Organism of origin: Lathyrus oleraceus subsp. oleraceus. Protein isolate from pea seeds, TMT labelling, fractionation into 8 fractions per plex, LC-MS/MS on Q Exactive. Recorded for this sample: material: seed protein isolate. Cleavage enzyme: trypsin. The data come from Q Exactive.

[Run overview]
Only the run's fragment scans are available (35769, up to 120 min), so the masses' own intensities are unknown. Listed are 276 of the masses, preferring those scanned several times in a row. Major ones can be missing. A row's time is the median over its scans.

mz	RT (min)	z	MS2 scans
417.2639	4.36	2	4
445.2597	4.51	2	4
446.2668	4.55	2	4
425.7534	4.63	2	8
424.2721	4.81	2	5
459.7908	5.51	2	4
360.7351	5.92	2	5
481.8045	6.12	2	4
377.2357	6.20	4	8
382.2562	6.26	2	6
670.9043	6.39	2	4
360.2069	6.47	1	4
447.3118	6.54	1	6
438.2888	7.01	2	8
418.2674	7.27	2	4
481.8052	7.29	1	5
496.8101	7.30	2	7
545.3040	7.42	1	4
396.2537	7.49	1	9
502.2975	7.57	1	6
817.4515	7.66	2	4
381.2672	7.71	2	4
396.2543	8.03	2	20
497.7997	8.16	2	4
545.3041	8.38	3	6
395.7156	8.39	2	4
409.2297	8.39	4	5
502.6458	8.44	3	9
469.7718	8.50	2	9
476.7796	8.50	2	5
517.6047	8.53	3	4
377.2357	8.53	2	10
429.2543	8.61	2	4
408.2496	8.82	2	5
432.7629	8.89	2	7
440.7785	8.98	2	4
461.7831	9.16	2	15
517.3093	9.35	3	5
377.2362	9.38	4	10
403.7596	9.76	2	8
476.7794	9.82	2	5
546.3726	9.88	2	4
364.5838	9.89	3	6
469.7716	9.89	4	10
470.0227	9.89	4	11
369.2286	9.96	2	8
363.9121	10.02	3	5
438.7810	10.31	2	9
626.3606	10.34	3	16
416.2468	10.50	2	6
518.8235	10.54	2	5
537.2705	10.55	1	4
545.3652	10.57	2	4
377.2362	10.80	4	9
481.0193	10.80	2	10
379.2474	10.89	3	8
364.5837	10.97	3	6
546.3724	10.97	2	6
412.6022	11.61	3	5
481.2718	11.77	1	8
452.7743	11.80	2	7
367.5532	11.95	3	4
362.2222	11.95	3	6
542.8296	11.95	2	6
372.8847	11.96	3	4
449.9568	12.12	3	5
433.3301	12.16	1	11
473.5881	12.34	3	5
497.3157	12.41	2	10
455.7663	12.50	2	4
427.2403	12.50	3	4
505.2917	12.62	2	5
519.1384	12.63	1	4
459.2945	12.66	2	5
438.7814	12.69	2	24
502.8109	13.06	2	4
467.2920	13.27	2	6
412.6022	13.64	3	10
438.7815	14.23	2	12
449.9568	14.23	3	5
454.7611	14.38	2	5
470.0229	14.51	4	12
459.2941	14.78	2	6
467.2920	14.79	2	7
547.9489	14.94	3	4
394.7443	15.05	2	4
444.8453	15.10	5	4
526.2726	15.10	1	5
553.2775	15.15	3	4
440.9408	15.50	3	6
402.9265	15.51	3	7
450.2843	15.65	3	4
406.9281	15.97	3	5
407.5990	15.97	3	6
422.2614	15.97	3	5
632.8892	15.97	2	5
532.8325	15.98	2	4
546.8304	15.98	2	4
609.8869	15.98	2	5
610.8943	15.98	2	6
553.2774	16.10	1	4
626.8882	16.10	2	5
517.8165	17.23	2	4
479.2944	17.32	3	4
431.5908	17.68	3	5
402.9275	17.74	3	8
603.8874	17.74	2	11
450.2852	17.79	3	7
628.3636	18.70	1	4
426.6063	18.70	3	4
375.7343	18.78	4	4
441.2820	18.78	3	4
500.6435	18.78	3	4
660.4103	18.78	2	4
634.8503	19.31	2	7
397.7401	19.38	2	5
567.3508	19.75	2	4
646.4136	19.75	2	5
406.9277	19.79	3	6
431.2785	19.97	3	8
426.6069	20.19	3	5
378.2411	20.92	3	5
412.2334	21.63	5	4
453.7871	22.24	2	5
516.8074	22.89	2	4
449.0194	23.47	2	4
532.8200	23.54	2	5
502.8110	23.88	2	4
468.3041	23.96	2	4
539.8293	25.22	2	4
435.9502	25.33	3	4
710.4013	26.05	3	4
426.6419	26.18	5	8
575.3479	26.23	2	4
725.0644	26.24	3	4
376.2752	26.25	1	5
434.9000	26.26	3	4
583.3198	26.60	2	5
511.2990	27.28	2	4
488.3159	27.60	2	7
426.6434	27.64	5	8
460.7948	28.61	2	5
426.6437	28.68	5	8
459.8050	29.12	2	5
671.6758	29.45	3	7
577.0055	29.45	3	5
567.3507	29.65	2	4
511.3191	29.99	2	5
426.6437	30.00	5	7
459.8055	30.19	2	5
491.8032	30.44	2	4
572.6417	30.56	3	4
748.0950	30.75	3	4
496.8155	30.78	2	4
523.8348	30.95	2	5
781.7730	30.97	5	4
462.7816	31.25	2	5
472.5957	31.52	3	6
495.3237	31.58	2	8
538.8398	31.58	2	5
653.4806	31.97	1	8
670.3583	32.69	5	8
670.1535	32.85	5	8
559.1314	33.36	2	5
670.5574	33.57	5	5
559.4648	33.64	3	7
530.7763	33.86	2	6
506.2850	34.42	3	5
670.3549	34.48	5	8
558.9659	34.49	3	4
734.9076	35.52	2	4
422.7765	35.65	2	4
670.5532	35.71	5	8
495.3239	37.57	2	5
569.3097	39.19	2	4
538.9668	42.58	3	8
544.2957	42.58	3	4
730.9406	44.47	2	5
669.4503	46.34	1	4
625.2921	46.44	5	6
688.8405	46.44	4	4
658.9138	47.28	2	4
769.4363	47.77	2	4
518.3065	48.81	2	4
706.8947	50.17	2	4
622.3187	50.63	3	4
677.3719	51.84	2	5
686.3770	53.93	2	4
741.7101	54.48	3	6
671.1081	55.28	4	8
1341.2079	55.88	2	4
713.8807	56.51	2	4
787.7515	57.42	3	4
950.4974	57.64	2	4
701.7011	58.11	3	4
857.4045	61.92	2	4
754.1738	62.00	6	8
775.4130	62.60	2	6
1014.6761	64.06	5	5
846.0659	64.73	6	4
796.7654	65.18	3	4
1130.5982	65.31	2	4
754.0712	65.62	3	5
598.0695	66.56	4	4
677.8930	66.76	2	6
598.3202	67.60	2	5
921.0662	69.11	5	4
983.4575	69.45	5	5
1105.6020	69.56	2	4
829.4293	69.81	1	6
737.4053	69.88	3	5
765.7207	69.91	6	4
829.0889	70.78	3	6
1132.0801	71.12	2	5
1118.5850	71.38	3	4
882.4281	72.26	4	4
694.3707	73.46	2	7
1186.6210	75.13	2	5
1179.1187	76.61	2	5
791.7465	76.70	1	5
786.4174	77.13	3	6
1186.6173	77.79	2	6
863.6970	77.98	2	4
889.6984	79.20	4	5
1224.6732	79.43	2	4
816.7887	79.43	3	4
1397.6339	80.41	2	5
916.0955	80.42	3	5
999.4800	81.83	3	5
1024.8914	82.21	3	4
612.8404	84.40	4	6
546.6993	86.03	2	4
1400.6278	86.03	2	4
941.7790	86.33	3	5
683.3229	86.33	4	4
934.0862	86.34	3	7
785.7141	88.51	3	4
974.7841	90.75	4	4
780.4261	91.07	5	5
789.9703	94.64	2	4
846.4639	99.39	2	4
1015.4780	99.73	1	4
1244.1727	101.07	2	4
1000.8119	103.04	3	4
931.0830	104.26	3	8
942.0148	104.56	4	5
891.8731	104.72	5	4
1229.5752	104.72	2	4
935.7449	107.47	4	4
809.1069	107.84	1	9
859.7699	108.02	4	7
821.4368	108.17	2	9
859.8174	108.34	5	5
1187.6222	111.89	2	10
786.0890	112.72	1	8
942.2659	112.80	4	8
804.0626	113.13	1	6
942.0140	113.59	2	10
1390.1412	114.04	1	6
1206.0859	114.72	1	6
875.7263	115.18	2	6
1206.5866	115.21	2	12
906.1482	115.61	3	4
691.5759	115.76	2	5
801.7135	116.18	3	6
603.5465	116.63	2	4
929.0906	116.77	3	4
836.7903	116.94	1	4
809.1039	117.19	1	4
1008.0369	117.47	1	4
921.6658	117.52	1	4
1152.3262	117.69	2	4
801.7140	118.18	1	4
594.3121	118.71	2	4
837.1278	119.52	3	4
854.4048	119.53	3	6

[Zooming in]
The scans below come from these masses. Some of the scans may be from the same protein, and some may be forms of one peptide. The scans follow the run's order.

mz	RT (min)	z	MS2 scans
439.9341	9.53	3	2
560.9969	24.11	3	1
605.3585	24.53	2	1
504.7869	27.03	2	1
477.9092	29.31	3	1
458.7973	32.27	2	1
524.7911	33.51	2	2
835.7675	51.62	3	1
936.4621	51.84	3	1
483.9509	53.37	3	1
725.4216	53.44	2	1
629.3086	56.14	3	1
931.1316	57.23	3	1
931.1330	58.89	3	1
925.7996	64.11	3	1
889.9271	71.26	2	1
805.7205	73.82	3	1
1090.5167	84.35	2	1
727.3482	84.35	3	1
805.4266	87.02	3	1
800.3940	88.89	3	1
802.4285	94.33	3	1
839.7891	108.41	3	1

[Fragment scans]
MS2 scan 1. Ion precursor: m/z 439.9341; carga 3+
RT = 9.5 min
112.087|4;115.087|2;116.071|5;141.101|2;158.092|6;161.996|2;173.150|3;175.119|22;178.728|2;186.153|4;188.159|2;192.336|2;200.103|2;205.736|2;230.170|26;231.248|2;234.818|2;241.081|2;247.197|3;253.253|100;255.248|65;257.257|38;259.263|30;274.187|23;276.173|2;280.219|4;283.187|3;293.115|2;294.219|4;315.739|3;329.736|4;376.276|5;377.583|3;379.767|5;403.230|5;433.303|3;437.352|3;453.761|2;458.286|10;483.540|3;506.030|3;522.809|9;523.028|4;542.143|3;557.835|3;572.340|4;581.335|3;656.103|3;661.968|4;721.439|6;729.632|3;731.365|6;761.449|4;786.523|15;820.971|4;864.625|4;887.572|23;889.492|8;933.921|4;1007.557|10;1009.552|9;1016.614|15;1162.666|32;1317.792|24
What it could be: {"(tmt)-K(tmt)AQEEVR": "probable, 90%"}
Protein: Cytochrome P450 71A1 (KIW84_053466, A0A9D4WSV0)
Fragment annotation:
ion	m/z
y1	175.119
y2	274.187
y3	403.230
y6	731.365
b1(2+)	294.219
b2(2+)	329.736
b3	786.523
b4(2+)	458.286
b5(2+)	522.809
b6(2+)	572.340
y1-NH3	158.092
p	1317.792
imm. R-NH3	112.087
intact tag	230.170

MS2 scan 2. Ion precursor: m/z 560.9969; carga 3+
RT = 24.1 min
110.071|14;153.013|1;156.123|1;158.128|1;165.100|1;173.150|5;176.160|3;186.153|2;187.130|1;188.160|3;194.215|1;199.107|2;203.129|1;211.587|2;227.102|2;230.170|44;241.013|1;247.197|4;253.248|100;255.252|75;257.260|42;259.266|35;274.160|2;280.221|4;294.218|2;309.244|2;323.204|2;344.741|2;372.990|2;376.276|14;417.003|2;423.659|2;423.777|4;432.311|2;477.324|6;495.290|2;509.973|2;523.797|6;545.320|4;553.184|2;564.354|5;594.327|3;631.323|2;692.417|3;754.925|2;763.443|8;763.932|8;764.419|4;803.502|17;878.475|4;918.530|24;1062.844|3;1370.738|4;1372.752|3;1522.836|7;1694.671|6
What it could be: {"(tmt)-K(tmt)TDDAGASTK(tmt)": "secure, 99%"}
Protein: ABC transporter F member 4 (KIW84_035771, A0A9D4Y700)
Fragment annotation:
ion	m/z
y1	376.276
y2	477.324
y3	564.354
y5	692.417
y6	763.443
y7	878.475
b1(2+)	294.218
b2(2+)	344.741
b3	803.502
b4	918.530
b5(2+)	495.290
b6(2+)	523.797
b8-NH3(2+)	594.327
intact tag	230.170

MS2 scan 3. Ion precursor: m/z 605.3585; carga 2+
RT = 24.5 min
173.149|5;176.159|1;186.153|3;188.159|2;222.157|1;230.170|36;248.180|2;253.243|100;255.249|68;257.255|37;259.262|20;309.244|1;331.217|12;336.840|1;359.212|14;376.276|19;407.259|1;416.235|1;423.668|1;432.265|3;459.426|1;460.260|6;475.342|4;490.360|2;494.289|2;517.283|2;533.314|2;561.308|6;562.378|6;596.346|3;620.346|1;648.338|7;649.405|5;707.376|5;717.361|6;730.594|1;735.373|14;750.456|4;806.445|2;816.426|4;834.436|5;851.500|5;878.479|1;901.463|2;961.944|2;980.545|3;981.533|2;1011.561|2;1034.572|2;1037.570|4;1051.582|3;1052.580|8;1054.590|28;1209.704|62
What it could be: {"(tmt)-ETTSSVK(tmt)": "secure, 99%"}
Protein: Cytochrome P450 71A1 (KIW84_053466, A0A9D4WSV0)
Fragment annotation:
ion	m/z
y1	376.276
y2	475.342
y3	562.378
y4	649.405
y5	750.456
y6	851.500
b1	359.212
b2	460.260
b3	561.308
b4	648.338
b5	735.373
b6	834.436
b5-H2O	717.361
b6-H2O	816.426
a1	331.217
a2	432.265
a3	533.314
a4	620.346
a5	707.376
a6	806.445
p-H2O(2+)	596.346
p	1209.704
intact tag	230.170

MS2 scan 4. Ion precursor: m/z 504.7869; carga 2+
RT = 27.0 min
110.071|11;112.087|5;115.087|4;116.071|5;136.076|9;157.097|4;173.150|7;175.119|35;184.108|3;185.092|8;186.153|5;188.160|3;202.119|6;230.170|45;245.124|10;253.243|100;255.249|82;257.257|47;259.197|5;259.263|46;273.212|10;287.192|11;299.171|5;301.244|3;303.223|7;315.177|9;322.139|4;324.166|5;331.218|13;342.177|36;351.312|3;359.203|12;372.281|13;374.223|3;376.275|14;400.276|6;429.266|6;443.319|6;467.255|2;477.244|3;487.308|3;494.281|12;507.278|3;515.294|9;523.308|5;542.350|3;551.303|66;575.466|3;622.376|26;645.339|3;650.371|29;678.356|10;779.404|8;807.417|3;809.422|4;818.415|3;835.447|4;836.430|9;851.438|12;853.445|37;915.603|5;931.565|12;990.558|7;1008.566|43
What it could be: {"(tmt)-TYGVPSR": "secure, 99%"}
Protein: Guanine nucleotide-binding protein subunit beta (KIW84_070133, A0A9D4VEV3)
Fragment annotation:
ion	m/z
y1	175.119
y3	359.203
y5	515.294
y6	678.356
b1	331.218
b2	494.281
b3	551.303
b4	650.371
y2-NH3	245.124
y3-NH3	342.177
a1	303.223
a3	523.308
a4	622.376
p	1008.566
imm. R-NH3	112.087
imm. Y	136.076
intact tag	230.170

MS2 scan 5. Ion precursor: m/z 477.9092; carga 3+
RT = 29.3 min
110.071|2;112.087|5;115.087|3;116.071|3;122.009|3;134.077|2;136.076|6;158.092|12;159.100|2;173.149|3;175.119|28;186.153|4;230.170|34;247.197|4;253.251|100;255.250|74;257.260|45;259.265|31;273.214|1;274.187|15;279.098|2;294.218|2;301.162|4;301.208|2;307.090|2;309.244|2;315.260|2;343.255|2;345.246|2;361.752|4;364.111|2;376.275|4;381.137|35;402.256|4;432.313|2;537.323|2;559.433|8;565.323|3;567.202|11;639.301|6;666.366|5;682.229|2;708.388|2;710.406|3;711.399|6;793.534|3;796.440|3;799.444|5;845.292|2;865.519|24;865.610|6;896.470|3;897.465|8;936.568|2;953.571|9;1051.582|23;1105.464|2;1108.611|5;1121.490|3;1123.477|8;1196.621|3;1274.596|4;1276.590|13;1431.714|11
What it could be: {"[+229.1629]-K[+229.1629]YDADGC[+45.9877]R": "probable, 90%"}
Protein: Cytochrome P450 71A1 (KIW84_053466, A0A9D4WSV0)
Fragment annotation:
ion	m/z
y1	175.119
y3	381.137
y5	567.202
y6	682.229
y7	845.292
b1(2+)	294.218
b3	865.519
b5	1051.582
b6	1108.611
y1-NH3	158.092
y2-NH3	307.090
y3-NH3	364.111
a1	559.433
p	1431.714
imm. R-NH3	112.087
imm. Y	136.076
intact tag	230.170

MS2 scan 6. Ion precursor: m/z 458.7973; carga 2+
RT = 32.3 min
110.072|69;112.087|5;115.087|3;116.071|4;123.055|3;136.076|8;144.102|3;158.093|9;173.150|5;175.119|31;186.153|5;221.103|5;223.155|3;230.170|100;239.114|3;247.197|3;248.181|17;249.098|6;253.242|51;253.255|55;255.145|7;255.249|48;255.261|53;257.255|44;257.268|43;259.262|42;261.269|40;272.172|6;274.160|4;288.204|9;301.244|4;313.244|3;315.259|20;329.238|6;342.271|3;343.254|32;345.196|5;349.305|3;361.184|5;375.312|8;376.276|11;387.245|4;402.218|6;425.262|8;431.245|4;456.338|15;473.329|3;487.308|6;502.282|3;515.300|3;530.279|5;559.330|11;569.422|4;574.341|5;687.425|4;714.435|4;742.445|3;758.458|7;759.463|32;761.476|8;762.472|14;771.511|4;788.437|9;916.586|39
What it could be: {"(tmt)-ISGAAIR": "outside chance, 10%", "(tmt)-LSGAALR": "outside chance, 10%", "(tmt)-LSGAAIR": "outside chance, 10%"}
Protein: Myosin-15 (KIW84_051196, A0A9D4WKJ9), if the peptide is right
Fragment annotation (top candidate):
ion	m/z
y1	175.119
y2	288.204
b1	343.254
b3	487.308
y1-NH3	158.093
a1	315.259
imm. R-NH3	112.087
intact tag	230.170

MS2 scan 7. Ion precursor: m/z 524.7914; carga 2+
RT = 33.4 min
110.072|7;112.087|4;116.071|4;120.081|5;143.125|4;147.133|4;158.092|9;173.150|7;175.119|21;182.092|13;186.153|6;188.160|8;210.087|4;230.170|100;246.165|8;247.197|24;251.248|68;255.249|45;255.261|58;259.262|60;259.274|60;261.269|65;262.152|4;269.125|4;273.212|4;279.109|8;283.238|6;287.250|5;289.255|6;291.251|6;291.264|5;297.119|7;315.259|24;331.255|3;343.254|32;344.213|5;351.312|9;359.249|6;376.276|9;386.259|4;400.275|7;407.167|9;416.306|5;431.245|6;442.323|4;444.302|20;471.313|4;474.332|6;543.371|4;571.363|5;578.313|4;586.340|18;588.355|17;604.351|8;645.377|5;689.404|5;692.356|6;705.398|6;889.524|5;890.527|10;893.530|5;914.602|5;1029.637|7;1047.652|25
What it could be: not identified

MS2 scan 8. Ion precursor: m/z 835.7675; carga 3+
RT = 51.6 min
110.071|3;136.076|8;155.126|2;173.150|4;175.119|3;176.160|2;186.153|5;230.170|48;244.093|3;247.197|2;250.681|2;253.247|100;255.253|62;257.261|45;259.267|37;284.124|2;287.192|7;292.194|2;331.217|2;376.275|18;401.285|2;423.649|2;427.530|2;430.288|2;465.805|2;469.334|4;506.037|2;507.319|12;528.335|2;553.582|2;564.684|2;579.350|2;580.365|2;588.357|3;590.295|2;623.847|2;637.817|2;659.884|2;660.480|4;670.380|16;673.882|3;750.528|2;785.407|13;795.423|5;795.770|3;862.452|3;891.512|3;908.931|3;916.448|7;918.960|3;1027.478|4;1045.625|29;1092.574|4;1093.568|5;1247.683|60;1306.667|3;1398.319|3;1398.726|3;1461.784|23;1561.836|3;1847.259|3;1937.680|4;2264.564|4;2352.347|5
What it could be: {"(tmt)-TK(tmt)IEDSDVDQMDYMK(tmt)": "secure, 99%"}
Protein: Cytochrome P450 71A1 (KIW84_053466, A0A9D4WSV0)
Fragment annotation:
ion	m/z
y1	376.275
y2	507.319
y3	670.380
y4	785.407
y5	916.448
b1	331.217
b3(2+)	401.285
b4(2+)	465.805
b5	1045.625
b7	1247.683
b8(2+)	673.882
b9	1461.784
b10(2+)	795.423
y6-NH3	1027.478
a2	660.480
imm. Y	136.076
intact tag	230.170

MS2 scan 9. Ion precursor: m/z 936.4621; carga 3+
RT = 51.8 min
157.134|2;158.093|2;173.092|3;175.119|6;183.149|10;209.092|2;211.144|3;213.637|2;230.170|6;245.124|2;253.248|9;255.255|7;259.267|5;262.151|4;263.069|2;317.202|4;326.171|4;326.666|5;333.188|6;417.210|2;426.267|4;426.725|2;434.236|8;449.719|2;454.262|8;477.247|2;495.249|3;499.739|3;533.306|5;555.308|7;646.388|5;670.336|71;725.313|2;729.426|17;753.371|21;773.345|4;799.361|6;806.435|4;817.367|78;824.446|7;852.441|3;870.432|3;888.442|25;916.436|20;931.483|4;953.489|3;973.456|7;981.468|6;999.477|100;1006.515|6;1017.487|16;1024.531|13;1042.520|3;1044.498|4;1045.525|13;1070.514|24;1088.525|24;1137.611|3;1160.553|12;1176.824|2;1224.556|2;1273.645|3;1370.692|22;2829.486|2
What it could be: {"(tmt)-SHTDM(ox)VTAIATPIDNSDM(ox)IVTASR": "secure, 99%"}
Protein: Guanine nucleotide-binding protein subunit beta (KIW84_070133, A0A9D4VEV3)
Fragment annotation:
ion	m/z
y1	175.119
y2	262.151
y3	333.188
y4	434.236
y5	533.306
y6	646.388
y11	1224.556
b1	317.202
b2	454.262
b3	555.308
b4	670.336
b5	817.367
b6	916.436
b7	1017.487
b8	1088.525
y1-NH3	158.093
y2-NH3	245.124
y4-NH3	417.210
y7-CH4SO	729.426
y9-CH4SO	931.483
y10-CH4SO	1045.525
y11-CH4SO	1160.553
y12-CH4SO	1273.645
y13-CH4SO	1370.692
b4-H2O(2+)	326.666
b5-CH4SO	753.371
b5-H2O	799.361
b6-CH4SO	852.441
b6-H2O(2+)	449.719
b7-CH4SO	953.489
b7-H2O	999.477
b8-CH4SO	1024.531
b8-H2O	1070.514
b9-CH4SO	1137.611
a2	426.267
a6	888.442
internal-TA	173.092
internal-PI-CO	183.149
internal-PI	211.144
internal-DM(ox)	263.069
internal-PID	326.171
intact tag	230.170

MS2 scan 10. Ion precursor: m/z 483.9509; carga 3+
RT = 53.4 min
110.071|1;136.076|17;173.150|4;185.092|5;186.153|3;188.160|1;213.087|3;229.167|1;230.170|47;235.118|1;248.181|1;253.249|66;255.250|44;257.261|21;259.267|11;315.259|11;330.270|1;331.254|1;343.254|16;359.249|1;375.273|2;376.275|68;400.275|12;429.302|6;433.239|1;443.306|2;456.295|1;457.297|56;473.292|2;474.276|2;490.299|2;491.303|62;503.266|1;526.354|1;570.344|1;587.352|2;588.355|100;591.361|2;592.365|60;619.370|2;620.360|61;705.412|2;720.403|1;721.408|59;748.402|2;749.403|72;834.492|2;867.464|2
What it could be: {"(tmt)-LGGYEIPDK(tmt)": "secure, 99%"}
Protein: Cytochrome P450 71A1 (KIW84_053466, A0A9D4WSV0)
Fragment annotation:
ion	m/z
y1	376.275
y2	491.303
y3	588.355
b1	343.254
b2	400.275
b3	457.297
b4	620.360
b5	749.403
y1-NH3	359.249
y2-H2O	473.292
y2-NH3	474.276
y3-H2O	570.344
a1	315.259
a3	429.302
a4	592.365
a5	721.408
internal-PD-CO	185.092
internal-PD	213.087
imm. Y	136.076
intact tag	230.170

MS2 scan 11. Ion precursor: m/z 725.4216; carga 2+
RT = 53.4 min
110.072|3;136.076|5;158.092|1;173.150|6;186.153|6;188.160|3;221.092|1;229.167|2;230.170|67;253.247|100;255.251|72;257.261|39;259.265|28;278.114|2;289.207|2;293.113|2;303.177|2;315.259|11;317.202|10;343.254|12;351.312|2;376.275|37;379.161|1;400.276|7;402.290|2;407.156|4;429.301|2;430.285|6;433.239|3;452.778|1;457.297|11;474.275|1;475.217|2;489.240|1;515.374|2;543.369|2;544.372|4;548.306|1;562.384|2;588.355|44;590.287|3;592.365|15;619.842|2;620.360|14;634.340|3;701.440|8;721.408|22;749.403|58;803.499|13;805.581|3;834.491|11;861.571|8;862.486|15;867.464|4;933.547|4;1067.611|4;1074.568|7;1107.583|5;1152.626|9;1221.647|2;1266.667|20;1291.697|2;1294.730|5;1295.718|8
The same neutral mass as scan 10, at another charge and at about the same time. Recurring here: scan 10's b1, b2, b3, b4, b5, y1 and y3.
What it could be: {"(tmt)-LGGYEIPDK(tmt)": "secure, 99%"}
Protein: Cytochrome P450 71A1 (KIW84_053466, A0A9D4WSV0)
Fragment annotation:
ion	m/z
y1	376.275
y3	588.355
y4	701.440
y8	1107.583
b1	343.254
b2	400.276
b3	457.297
b4	620.360
b5	749.403
b6	862.486
b8	1074.568
y2-NH3	474.275
a1	315.259
a3	429.301
a4	592.365
a5	721.408
a6	834.491
internal-GGY	278.114
internal-GGYE	407.156
imm. Y	136.076
intact tag	230.170

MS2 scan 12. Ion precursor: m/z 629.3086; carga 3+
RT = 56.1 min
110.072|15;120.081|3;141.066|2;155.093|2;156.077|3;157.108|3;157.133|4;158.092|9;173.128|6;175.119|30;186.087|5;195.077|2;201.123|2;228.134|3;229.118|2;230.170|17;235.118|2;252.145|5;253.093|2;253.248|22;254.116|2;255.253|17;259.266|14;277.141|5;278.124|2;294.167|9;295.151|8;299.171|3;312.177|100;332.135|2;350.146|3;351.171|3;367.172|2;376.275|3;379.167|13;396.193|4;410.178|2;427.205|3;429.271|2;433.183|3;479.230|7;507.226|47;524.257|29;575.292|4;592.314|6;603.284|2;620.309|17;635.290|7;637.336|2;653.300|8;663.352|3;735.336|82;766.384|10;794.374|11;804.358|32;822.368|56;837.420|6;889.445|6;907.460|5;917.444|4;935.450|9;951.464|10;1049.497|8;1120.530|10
What it could be: unidentified

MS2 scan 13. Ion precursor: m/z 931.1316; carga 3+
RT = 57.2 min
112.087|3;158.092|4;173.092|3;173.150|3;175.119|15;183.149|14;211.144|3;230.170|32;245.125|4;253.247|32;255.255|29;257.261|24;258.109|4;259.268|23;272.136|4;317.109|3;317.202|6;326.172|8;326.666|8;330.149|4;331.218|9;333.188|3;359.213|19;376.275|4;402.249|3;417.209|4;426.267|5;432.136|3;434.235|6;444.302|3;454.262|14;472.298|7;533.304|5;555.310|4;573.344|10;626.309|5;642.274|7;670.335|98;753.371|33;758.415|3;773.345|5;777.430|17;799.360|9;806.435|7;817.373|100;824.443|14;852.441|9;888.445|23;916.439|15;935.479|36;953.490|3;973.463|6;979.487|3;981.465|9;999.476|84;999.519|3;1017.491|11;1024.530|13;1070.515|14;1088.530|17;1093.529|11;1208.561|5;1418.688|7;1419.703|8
Compared with scan 9, the neutral mass is about 15.99 Da lighter. The peaks in common include that scan's b5, b6, b7, b8, y1, y3, y4 and y5. Moved by the same mass: scan 9's y11 to 1208.561.
What it could be: {"(tmt)-SHTDM(ox)VTAIATPIDNSDMIVTASR": "secure, 99%"}
Protein: Guanine nucleotide-binding protein subunit beta (KIW84_070133, A0A9D4VEV3)
Fragment annotation:
ion	m/z
y1	175.119
y3	333.188
y4	434.235
y5	533.304
y7	777.430
y9	979.487
y10	1093.529
y11	1208.561
y13	1418.688
y16(2+)	852.441
b1	317.202
b2	454.262
b3	555.310
b4	670.335
b5	817.373
b6	916.439
b7	1017.491
b8	1088.530
y1-NH3	158.092
y2-NH3	245.125
y4-NH3	417.209
b4-H2O(2+)	326.666
b5-CH4SO	753.371
b5-H2O	799.360
b7-CH4SO	953.490
b7-H2O	999.476
b8-CH4SO	1024.530
b8-H2O	1070.515
a2	426.267
a6	888.445
internal-TA	173.092
internal-PI-CO	183.149
internal-PI	211.144
internal-DNS	317.109
internal-PID	326.172
internal-DNSD	432.136
internal-PIDNSD	642.274
imm. R-NH3	112.087
intact tag	230.170
y13 M+1	1419.703

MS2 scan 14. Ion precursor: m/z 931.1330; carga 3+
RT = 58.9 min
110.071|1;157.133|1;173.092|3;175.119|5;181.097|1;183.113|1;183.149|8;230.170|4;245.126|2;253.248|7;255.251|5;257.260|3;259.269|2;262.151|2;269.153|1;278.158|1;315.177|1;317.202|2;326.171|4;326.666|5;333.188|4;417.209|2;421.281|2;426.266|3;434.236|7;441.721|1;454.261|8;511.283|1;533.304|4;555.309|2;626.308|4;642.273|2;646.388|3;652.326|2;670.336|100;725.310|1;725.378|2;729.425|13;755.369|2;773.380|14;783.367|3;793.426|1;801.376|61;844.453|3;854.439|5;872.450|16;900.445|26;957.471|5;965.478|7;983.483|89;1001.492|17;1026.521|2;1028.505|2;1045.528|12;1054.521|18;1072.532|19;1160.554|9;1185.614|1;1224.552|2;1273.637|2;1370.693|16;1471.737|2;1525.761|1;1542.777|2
The same precursor as scan 13, but 2 min later. A modification may sit on another residue here, which would move the fragments between the two sites. Recurring here: that scan's b1, b2, b3, b4, y1, y3, y4 and y5.
What it could be: {"(tmt)-SHTDMVTAIATPIDNSDM(ox)IVTASR": "secure, 99%"}
Protein: Guanine nucleotide-binding protein subunit beta (KIW84_070133, A0A9D4VEV3)
Fragment annotation:
ion	m/z
y1	175.119
y2	262.151
y3	333.188
y4	434.236
y5	533.304
y6	646.388
y7	793.426
y11	1224.552
b1	317.202
b2	454.261
b3	555.309
b3(2+)	278.158
b4	670.336
b5	801.376
b6	900.445
b7	1001.492
b8	1072.532
b9	1185.614
y2-NH3	245.126
y3-H2O	315.177
y4-NH3	417.209
y7-CH4SO	729.425
y8-CH4SO	844.453
y10-CH4SO	1045.528
y12-CH4SO	1273.637
y13-CH4SO	1370.693
y14-CH4SO	1471.737
y15-CH4SO	1542.777
y22-H2O(2+)	1160.554
b3-H2O(2+)	269.153
b4-H2O	652.326
b4-H2O(2+)	326.666
b5-H2O	783.367
b6-H2O(2+)	441.721
b7-H2O	983.483
b8-H2O	1054.521
a2	426.266
a5	773.380
a6	872.450
internal-TA	173.092
internal-PID	326.171
internal-PIDNSD	642.273
imm. H	110.071
intact tag	230.170

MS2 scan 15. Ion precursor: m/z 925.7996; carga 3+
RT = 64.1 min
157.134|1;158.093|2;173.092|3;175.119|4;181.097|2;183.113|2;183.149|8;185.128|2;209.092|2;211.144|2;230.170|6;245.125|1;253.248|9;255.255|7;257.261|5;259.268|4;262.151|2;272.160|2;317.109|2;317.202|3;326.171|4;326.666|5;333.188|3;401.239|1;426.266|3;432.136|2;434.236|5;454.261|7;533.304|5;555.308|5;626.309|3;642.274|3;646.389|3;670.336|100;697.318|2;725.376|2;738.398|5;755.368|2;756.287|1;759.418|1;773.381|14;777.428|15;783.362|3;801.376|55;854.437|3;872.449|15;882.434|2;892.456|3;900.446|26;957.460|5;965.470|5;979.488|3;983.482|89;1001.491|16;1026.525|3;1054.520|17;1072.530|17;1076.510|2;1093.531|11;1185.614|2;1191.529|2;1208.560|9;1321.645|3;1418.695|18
Compared with scan 13, this peptide measures about 16.00 Da lighter. Recurring here: that scan's y3, y4, y5, y7, y9, y10, y11 and y13. Shifted by that mass: scan 13's b5 to 801.376, b6 to 900.446, b7 to 1001.491, b8 to 1072.530.
What it could be: {"(tmt)-SHTDMVTAIATPIDNSDMIVTASR": "secure, 99%"}
Protein: Guanine nucleotide-binding protein subunit beta (KIW84_070133, A0A9D4VEV3)
Fragment annotation:
ion	m/z
y1	175.119
y2	262.151
y3	333.188
y4	434.236
y5	533.304
y6	646.389
y7	777.428
y8	892.456
y9	979.488
y10	1093.531
y11	1208.560
y12	1321.645
y13	1418.695
b1	317.202
b2	454.261
b3	555.308
b4	670.336
b5	801.376
b6	900.446
b7	1001.491
b8	1072.530
b9	1185.614
y1-NH3	158.093
y2-NH3	245.125
y7-H2O	759.418
y10-NH3	1076.510
y11-NH3	1191.529
b4-H2O(2+)	326.666
b5-H2O	783.362
b6-H2O	882.434
b7-H2O	983.482
b8-H2O	1054.520
a2	426.266
a5	773.381
a6	872.449
internal-AI-CO	157.134
internal-TA	173.092
internal-PI-CO	183.149
internal-AI	185.128
internal-PI	211.144
internal-VTA	272.160
internal-DNS	317.109
internal-PID	326.171
internal-DNSD	432.136
internal-PIDNSD	642.274
intact tag	230.170

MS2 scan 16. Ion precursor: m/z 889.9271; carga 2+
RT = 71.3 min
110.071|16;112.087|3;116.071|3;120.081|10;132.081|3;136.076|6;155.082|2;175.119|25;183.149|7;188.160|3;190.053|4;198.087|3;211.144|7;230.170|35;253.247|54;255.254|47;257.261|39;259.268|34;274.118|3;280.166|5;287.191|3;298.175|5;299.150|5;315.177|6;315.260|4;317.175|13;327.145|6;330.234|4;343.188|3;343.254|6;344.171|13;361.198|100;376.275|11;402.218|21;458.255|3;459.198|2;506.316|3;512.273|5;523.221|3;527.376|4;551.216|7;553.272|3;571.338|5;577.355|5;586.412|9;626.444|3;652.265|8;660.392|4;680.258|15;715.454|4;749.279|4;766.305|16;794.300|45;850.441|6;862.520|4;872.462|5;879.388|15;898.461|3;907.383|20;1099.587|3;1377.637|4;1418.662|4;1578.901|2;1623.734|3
What it could be: {"[+229.1629]-GDC[+45.9877]ENLPLSVDWR": "probable, 90%"}
Protein: Uncharacterized protein (KIW84_071809, A0A9D4VK09)
Fragment annotation:
ion	m/z
y1	175.119
y2	361.198
y7	872.462
y9	1099.587
y11	1377.637
b1	287.191
b2	402.218
b3	551.216
b4	680.258
b5	794.300
b6	907.383
y2-H2O	343.188
y2-NH3	344.171
y3-NH3	459.198
a3	523.221
a4	652.265
a5	766.305
a6	879.388
internal-PLS-H2O	280.166
internal-PLS	298.175
internal-PLSVD	512.273
imm. R-NH3	112.087
intact tag	230.170

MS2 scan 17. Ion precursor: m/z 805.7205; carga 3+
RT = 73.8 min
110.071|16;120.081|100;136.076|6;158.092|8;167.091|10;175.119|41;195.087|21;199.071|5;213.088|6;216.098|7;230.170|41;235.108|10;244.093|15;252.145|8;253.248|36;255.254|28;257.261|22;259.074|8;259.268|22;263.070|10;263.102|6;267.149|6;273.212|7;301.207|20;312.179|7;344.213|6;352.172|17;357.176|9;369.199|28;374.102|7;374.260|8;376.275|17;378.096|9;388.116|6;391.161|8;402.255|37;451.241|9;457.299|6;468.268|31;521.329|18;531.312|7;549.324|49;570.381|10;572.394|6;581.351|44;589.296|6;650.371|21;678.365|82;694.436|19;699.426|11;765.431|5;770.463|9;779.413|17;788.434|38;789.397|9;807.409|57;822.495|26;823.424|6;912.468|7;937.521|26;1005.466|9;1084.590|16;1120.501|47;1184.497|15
What it could be: {"(tmt)-ATFEEM(ox)DDFFDQIIVGHR": "secure, 99%"}
Protein: Cytochrome P450 71A1 (KIW84_053466, A0A9D4WSV0)
Fragment annotation:
ion	m/z
y1	175.119
y2	312.179
y3	369.199
y4	468.268
y5	581.351
y6	694.436
y7	822.495
y8	937.521
y9	1084.590
b1	301.207
b2	402.255
b3	549.324
b4	678.365
b5	807.409
b8	1184.497
y1-NH3	158.092
y3-NH3	352.172
y4-NH3	451.241
b3-H2O	531.312
b5-H2O	789.397
b8-CH4SO	1120.501
a1	273.212
a2	374.260
a3	521.329
a4	650.371
a5	779.413
internal-GH-CO	167.091
internal-GH	195.087
internal-DQ-CO	216.098
internal-DF-CO	235.108
internal-DQ	244.093
internal-M(ox)D	263.070
internal-DF	263.102
internal-DQI	357.176
internal-M(ox)DD	378.096
internal-FDQ	391.161
imm. H	110.071
imm. F	120.081
intact tag	230.170

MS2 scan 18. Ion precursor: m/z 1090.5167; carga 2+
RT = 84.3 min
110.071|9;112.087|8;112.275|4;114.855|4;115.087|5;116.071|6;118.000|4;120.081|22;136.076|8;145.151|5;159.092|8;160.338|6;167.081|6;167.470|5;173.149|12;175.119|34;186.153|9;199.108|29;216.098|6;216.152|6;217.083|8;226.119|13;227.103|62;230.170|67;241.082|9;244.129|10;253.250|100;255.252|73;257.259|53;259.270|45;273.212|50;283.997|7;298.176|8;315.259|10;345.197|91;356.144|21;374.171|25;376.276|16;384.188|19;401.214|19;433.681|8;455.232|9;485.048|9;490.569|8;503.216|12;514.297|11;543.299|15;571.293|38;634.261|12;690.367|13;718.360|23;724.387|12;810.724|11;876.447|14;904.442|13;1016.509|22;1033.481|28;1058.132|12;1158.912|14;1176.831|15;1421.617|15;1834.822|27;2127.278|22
What it could be: {"(tmt)-DPEFWEMPEEFLPER": "secure, 99%"}
Protein: Cytochrome P450 71A1 (KIW84_053466, A0A9D4WSV0)
Fragment annotation:
ion	m/z
y1	175.119
y3	401.214
y4	514.297
y8	1016.509
b1	345.197
b3	571.293
b4	718.360
b5	904.442
b6	1033.481
y3-NH3	384.188
a3	543.299
a4	690.367
a5	876.447
internal-PEE	356.144
internal-PEF	374.171
internal-PEEF	503.216
imm. R-NH3	112.087
imm. F	120.081
imm. W	159.092
intact tag	230.170

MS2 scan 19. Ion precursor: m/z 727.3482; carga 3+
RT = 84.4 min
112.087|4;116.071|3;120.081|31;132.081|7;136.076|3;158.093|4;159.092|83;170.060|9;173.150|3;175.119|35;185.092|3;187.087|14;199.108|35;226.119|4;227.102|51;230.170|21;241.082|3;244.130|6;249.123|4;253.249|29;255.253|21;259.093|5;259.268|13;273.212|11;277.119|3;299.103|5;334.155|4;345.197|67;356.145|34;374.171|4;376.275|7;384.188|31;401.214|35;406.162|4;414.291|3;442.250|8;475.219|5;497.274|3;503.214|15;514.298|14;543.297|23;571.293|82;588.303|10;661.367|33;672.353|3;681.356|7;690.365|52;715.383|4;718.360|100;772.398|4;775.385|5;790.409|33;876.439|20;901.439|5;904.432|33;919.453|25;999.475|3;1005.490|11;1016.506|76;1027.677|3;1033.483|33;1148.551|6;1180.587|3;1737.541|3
Same neutral mass as scan 18, at another charge and at about the same time. Shared peaks include scan 18's b3, b4, b5, b6, y1, y3, y4 and y8.
What it could be: {"(tmt)-DPEFWEMPEEFLPER": "secure, 99%"}
Protein: Cytochrome P450 71A1 (KIW84_053466, A0A9D4WSV0)
Fragment annotation:
ion	m/z
y1	175.119
y3	401.214
y4	514.298
y5	661.367
y6	790.409
y7	919.453
y8	1016.506
b1	345.197
b2	442.250
b3	571.293
b4	718.360
b5	904.432
b6	1033.483
y1-NH3	158.093
y3-NH3	384.188
y4-NH3	497.274
y6-H2O	772.398
y7-H2O	901.439
y8-NH3	999.475
a3	543.297
a4	690.365
a6	1005.490
internal-PE-CO	199.108
internal-PE	227.102
internal-EE-H2O	241.082
internal-EF-CO	249.123
internal-EE	259.093
internal-EF	277.119
internal-FW	334.155
internal-PEE	356.145
internal-PEF	374.171
internal-EEF	406.162
internal-PEEF	503.214
imm. R-NH3	112.087
imm. F	120.081
imm. W	159.092
intact tag	230.170

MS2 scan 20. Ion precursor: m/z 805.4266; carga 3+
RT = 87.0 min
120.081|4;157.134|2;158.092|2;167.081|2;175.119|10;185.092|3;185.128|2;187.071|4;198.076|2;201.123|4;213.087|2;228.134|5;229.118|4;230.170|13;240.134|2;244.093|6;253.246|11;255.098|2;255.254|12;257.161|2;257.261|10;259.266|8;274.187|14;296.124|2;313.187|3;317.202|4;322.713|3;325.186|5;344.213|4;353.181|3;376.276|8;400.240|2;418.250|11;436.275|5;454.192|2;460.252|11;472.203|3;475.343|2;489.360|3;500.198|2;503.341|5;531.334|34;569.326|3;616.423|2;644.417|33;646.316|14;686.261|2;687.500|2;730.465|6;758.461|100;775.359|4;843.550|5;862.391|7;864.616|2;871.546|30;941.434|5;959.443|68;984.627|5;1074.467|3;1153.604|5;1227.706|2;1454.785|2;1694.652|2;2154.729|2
What it could be: {"(tmt)-STLLNLLAGDLDPSEGEGEVR": "secure, 99%"}
Protein: ABC transporter F member 4 (KIW84_035771, A0A9D4Y700)
Fragment annotation:
ion	m/z
y1	175.119
y2	274.187
y4	460.252
y6	646.316
y7	775.359
y8	862.391
y9	959.443
y10	1074.467
b1	317.202
b2	418.250
b3	531.334
b4	644.417
b5	758.461
b6	871.546
b7	984.627
b10	1227.706
y1-NH3	158.092
y2-NH3	257.161
y9-H2O	941.434
b2-H2O	400.240
a3	503.341
a4	616.423
a5	730.465
a6	843.550
internal-LA-CO	157.134
internal-PS-H2O	167.081
internal-PS	185.092
internal-LA	185.128
internal-EG	187.071
internal-DL-CO	201.123
internal-DP	213.087
internal-LN	228.134
internal-DL	229.118
internal-AGD	244.093
internal-PSEGE	500.198
intact tag	230.170

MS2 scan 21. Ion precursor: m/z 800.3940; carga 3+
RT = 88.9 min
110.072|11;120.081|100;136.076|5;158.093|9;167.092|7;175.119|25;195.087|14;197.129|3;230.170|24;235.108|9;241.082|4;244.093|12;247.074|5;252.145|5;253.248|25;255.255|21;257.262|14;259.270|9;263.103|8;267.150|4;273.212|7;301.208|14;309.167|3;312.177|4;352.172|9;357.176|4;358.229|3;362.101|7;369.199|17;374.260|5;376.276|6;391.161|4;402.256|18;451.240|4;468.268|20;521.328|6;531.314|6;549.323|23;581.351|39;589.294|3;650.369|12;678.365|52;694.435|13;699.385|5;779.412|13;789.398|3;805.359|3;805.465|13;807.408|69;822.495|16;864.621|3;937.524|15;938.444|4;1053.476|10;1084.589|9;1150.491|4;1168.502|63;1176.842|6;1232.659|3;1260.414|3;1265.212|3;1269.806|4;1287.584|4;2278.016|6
Compared with scan 17, the neutral mass is about 15.98 Da lighter. Recurring here: scan 17's y2, y3, y4, y5, y6, y7, y8 and y9. Moved by the same mass: that scan's b8 to 1168.502.
What it could be: {"(tmt)-ATFEEMDDFFDQIIVGHR": "secure, 99%"}
Protein: Cytochrome P450 71A1 (KIW84_053466, A0A9D4WSV0)
Fragment annotation:
ion	m/z
y1	175.119
y2	312.177
y3	369.199
y4	468.268
y5	581.351
y6	694.435
y7	822.495
y8	937.524
y9	1084.589
b1	301.208
b2	402.256
b3	549.323
b4	678.365
b5	807.408
b6	938.444
b7	1053.476
b8	1168.502
y1-NH3	158.093
y3-NH3	352.172
y4-NH3	451.240
y7-NH3	805.465
b3-H2O	531.314
b5-H2O	789.398
b8-H2O	1150.491
a1	273.212
a2	374.260
a3	521.328
a4	650.369
a5	779.412
internal-GH-CO	167.092
internal-GH	195.087
internal-DF-CO	235.108
internal-DQ	244.093
internal-MD	247.074
internal-DF	263.103
internal-DQI	357.176
internal-MDD	362.101
internal-FDQ	391.161
imm. H	110.072
imm. F	120.081
intact tag	230.170

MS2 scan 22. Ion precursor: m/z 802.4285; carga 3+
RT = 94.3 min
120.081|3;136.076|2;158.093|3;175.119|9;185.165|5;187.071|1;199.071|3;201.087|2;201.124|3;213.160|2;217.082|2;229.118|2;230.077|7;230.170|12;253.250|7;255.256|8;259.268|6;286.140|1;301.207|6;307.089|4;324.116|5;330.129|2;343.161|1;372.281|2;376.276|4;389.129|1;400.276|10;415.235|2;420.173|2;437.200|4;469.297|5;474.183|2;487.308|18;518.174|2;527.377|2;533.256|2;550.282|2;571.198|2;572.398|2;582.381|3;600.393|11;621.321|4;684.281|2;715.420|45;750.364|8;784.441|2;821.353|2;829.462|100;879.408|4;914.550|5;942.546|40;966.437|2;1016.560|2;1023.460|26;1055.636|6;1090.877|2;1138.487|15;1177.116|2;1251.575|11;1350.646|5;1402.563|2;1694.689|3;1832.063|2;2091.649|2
What it could be: {"[+229.1629]-AVSIDNLLVLDGSEEALLC[+45.9877]R": "probable, 90%"}
Protein: Uncharacterized protein (KIW84_071809, A0A9D4VK09)
Fragment annotation:
ion	m/z
y1	175.119
y2	324.116
y3	437.200
y4	550.282
y5	621.321
y6	750.364
y7	879.408
y8	966.437
y9	1023.460
y10	1138.487
y11	1251.575
y12	1350.646
b1	301.207
b2	400.276
b3	487.308
b4	600.393
b5	715.420
b6	829.462
b7	942.546
b8	1055.636
y1-NH3	158.093
y2-NH3	307.089
y3-NH3	420.173
y4-NH3	533.256
b3-H2O	469.297
b4-H2O	582.381
a2	372.281
a4	572.398
a7	914.550
internal-LV-CO	185.165
internal-SE-H2O	199.071
internal-EA	201.087
internal-SI	201.124
internal-LV	213.160
internal-SE	217.082
internal-ID	229.118
internal-DN	230.077
internal-LDG	286.140
internal-EEA	330.129
internal-IDN	343.161
internal-DGSE	389.129
intact tag	230.170

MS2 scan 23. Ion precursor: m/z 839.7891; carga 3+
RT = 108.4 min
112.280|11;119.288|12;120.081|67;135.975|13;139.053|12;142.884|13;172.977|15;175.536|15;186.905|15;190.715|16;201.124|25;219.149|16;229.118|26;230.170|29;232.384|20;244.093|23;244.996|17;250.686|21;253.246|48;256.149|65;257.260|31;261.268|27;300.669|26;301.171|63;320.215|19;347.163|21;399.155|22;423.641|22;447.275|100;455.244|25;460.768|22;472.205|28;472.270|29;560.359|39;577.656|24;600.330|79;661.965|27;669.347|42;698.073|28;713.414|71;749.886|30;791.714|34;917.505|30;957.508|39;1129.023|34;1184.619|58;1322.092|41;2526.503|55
What it could be: no peptide assigned

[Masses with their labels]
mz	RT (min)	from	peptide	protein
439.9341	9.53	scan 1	(tmt)-K(tmt)AQEEVR	Cytochrome P450 71A1 (A0A9D4WSV0)
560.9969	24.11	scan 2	(tmt)-K(tmt)TDDAGASTK(tmt)	ABC transporter F member 4 (A0A9D4Y700)
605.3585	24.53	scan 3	(tmt)-ETTSSVK(tmt)	Cytochrome P450 71A1 (A0A9D4WSV0)
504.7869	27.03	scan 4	(tmt)-TYGVPSR	Guanine nucleotide-binding protein subunit beta (A0A9D4VEV3)
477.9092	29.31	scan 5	[+229.1629]-K[+229.1629]YDADGC[+45.9877]R	Cytochrome P450 71A1 (A0A9D4WSV0)
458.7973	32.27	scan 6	(tmt)-ISGAAIR (only a guess)	Myosin-15 (A0A9D4WKJ9), if the peptide is right
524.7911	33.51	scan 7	not assigned	-
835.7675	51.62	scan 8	(tmt)-TK(tmt)IEDSDVDQMDYMK(tmt)	Cytochrome P450 71A1 (A0A9D4WSV0)
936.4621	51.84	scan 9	(tmt)-SHTDM(ox)VTAIATPIDNSDM(ox)IVTASR	Guanine nucleotide-binding protein subunit beta (A0A9D4VEV3)
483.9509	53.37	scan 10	(tmt)-LGGYEIPDK(tmt)	Cytochrome P450 71A1 (A0A9D4WSV0)
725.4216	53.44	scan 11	(tmt)-LGGYEIPDK(tmt)	Cytochrome P450 71A1 (A0A9D4WSV0)
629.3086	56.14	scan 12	not assigned	-
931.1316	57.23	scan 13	(tmt)-SHTDM(ox)VTAIATPIDNSDMIVTASR	Guanine nucleotide-binding protein subunit beta (A0A9D4VEV3)
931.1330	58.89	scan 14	(tmt)-SHTDMVTAIATPIDNSDM(ox)IVTASR	Guanine nucleotide-binding protein subunit beta (A0A9D4VEV3)
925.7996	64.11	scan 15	(tmt)-SHTDMVTAIATPIDNSDMIVTASR	Guanine nucleotide-binding protein subunit beta (A0A9D4VEV3)
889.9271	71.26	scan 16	[+229.1629]-GDC[+45.9877]ENLPLSVDWR	Uncharacterized protein (A0A9D4VK09)
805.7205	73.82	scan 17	(tmt)-ATFEEM(ox)DDFFDQIIVGHR	Cytochrome P450 71A1 (A0A9D4WSV0)
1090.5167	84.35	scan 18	(tmt)-DPEFWEMPEEFLPER	Cytochrome P450 71A1 (A0A9D4WSV0)
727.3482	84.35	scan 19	(tmt)-DPEFWEMPEEFLPER	Cytochrome P450 71A1 (A0A9D4WSV0)
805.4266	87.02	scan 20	(tmt)-STLLNLLAGDLDPSEGEGEVR	ABC transporter F member 4 (A0A9D4Y700)
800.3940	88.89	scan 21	(tmt)-ATFEEMDDFFDQIIVGHR	Cytochrome P450 71A1 (A0A9D4WSV0)
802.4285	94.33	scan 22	[+229.1629]-AVSIDNLLVLDGSEEALLC[+45.9877]R	Uncharacterized protein (A0A9D4VK09)
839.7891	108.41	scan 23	not assigned	-

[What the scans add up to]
- Scans 1, 3, 5, 8, 10, 11, 17, 18, 19 and 21: 7 peptides of Cytochrome P450 71A1 (KIW84_053466, A0A9D4WSV0). These scans cover residues 133-140, 179-196, 264-270, 277-291, 311-326 and 339-353 of its 442 residues.
- Scans 2 and 20: 2 peptides of ABC transporter F member 4 (KIW84_035771, A0A9D4Y700). These scans cover residues 5-14 and 529-549 of its 717 residues.
- Scans 4, 9, 13, 14 and 15: 2 peptides of Guanine nucleotide-binding protein subunit beta (KIW84_070133, A0A9D4VEV3). These scans cover residues 13-36 and 51-57 of its 324 residues.
- Scans 16 and 22: 2 peptides of Uncharacterized protein (KIW84_071809, A0A9D4VK09). These scans cover residues 133-145 and 240-259 of its 361 residues.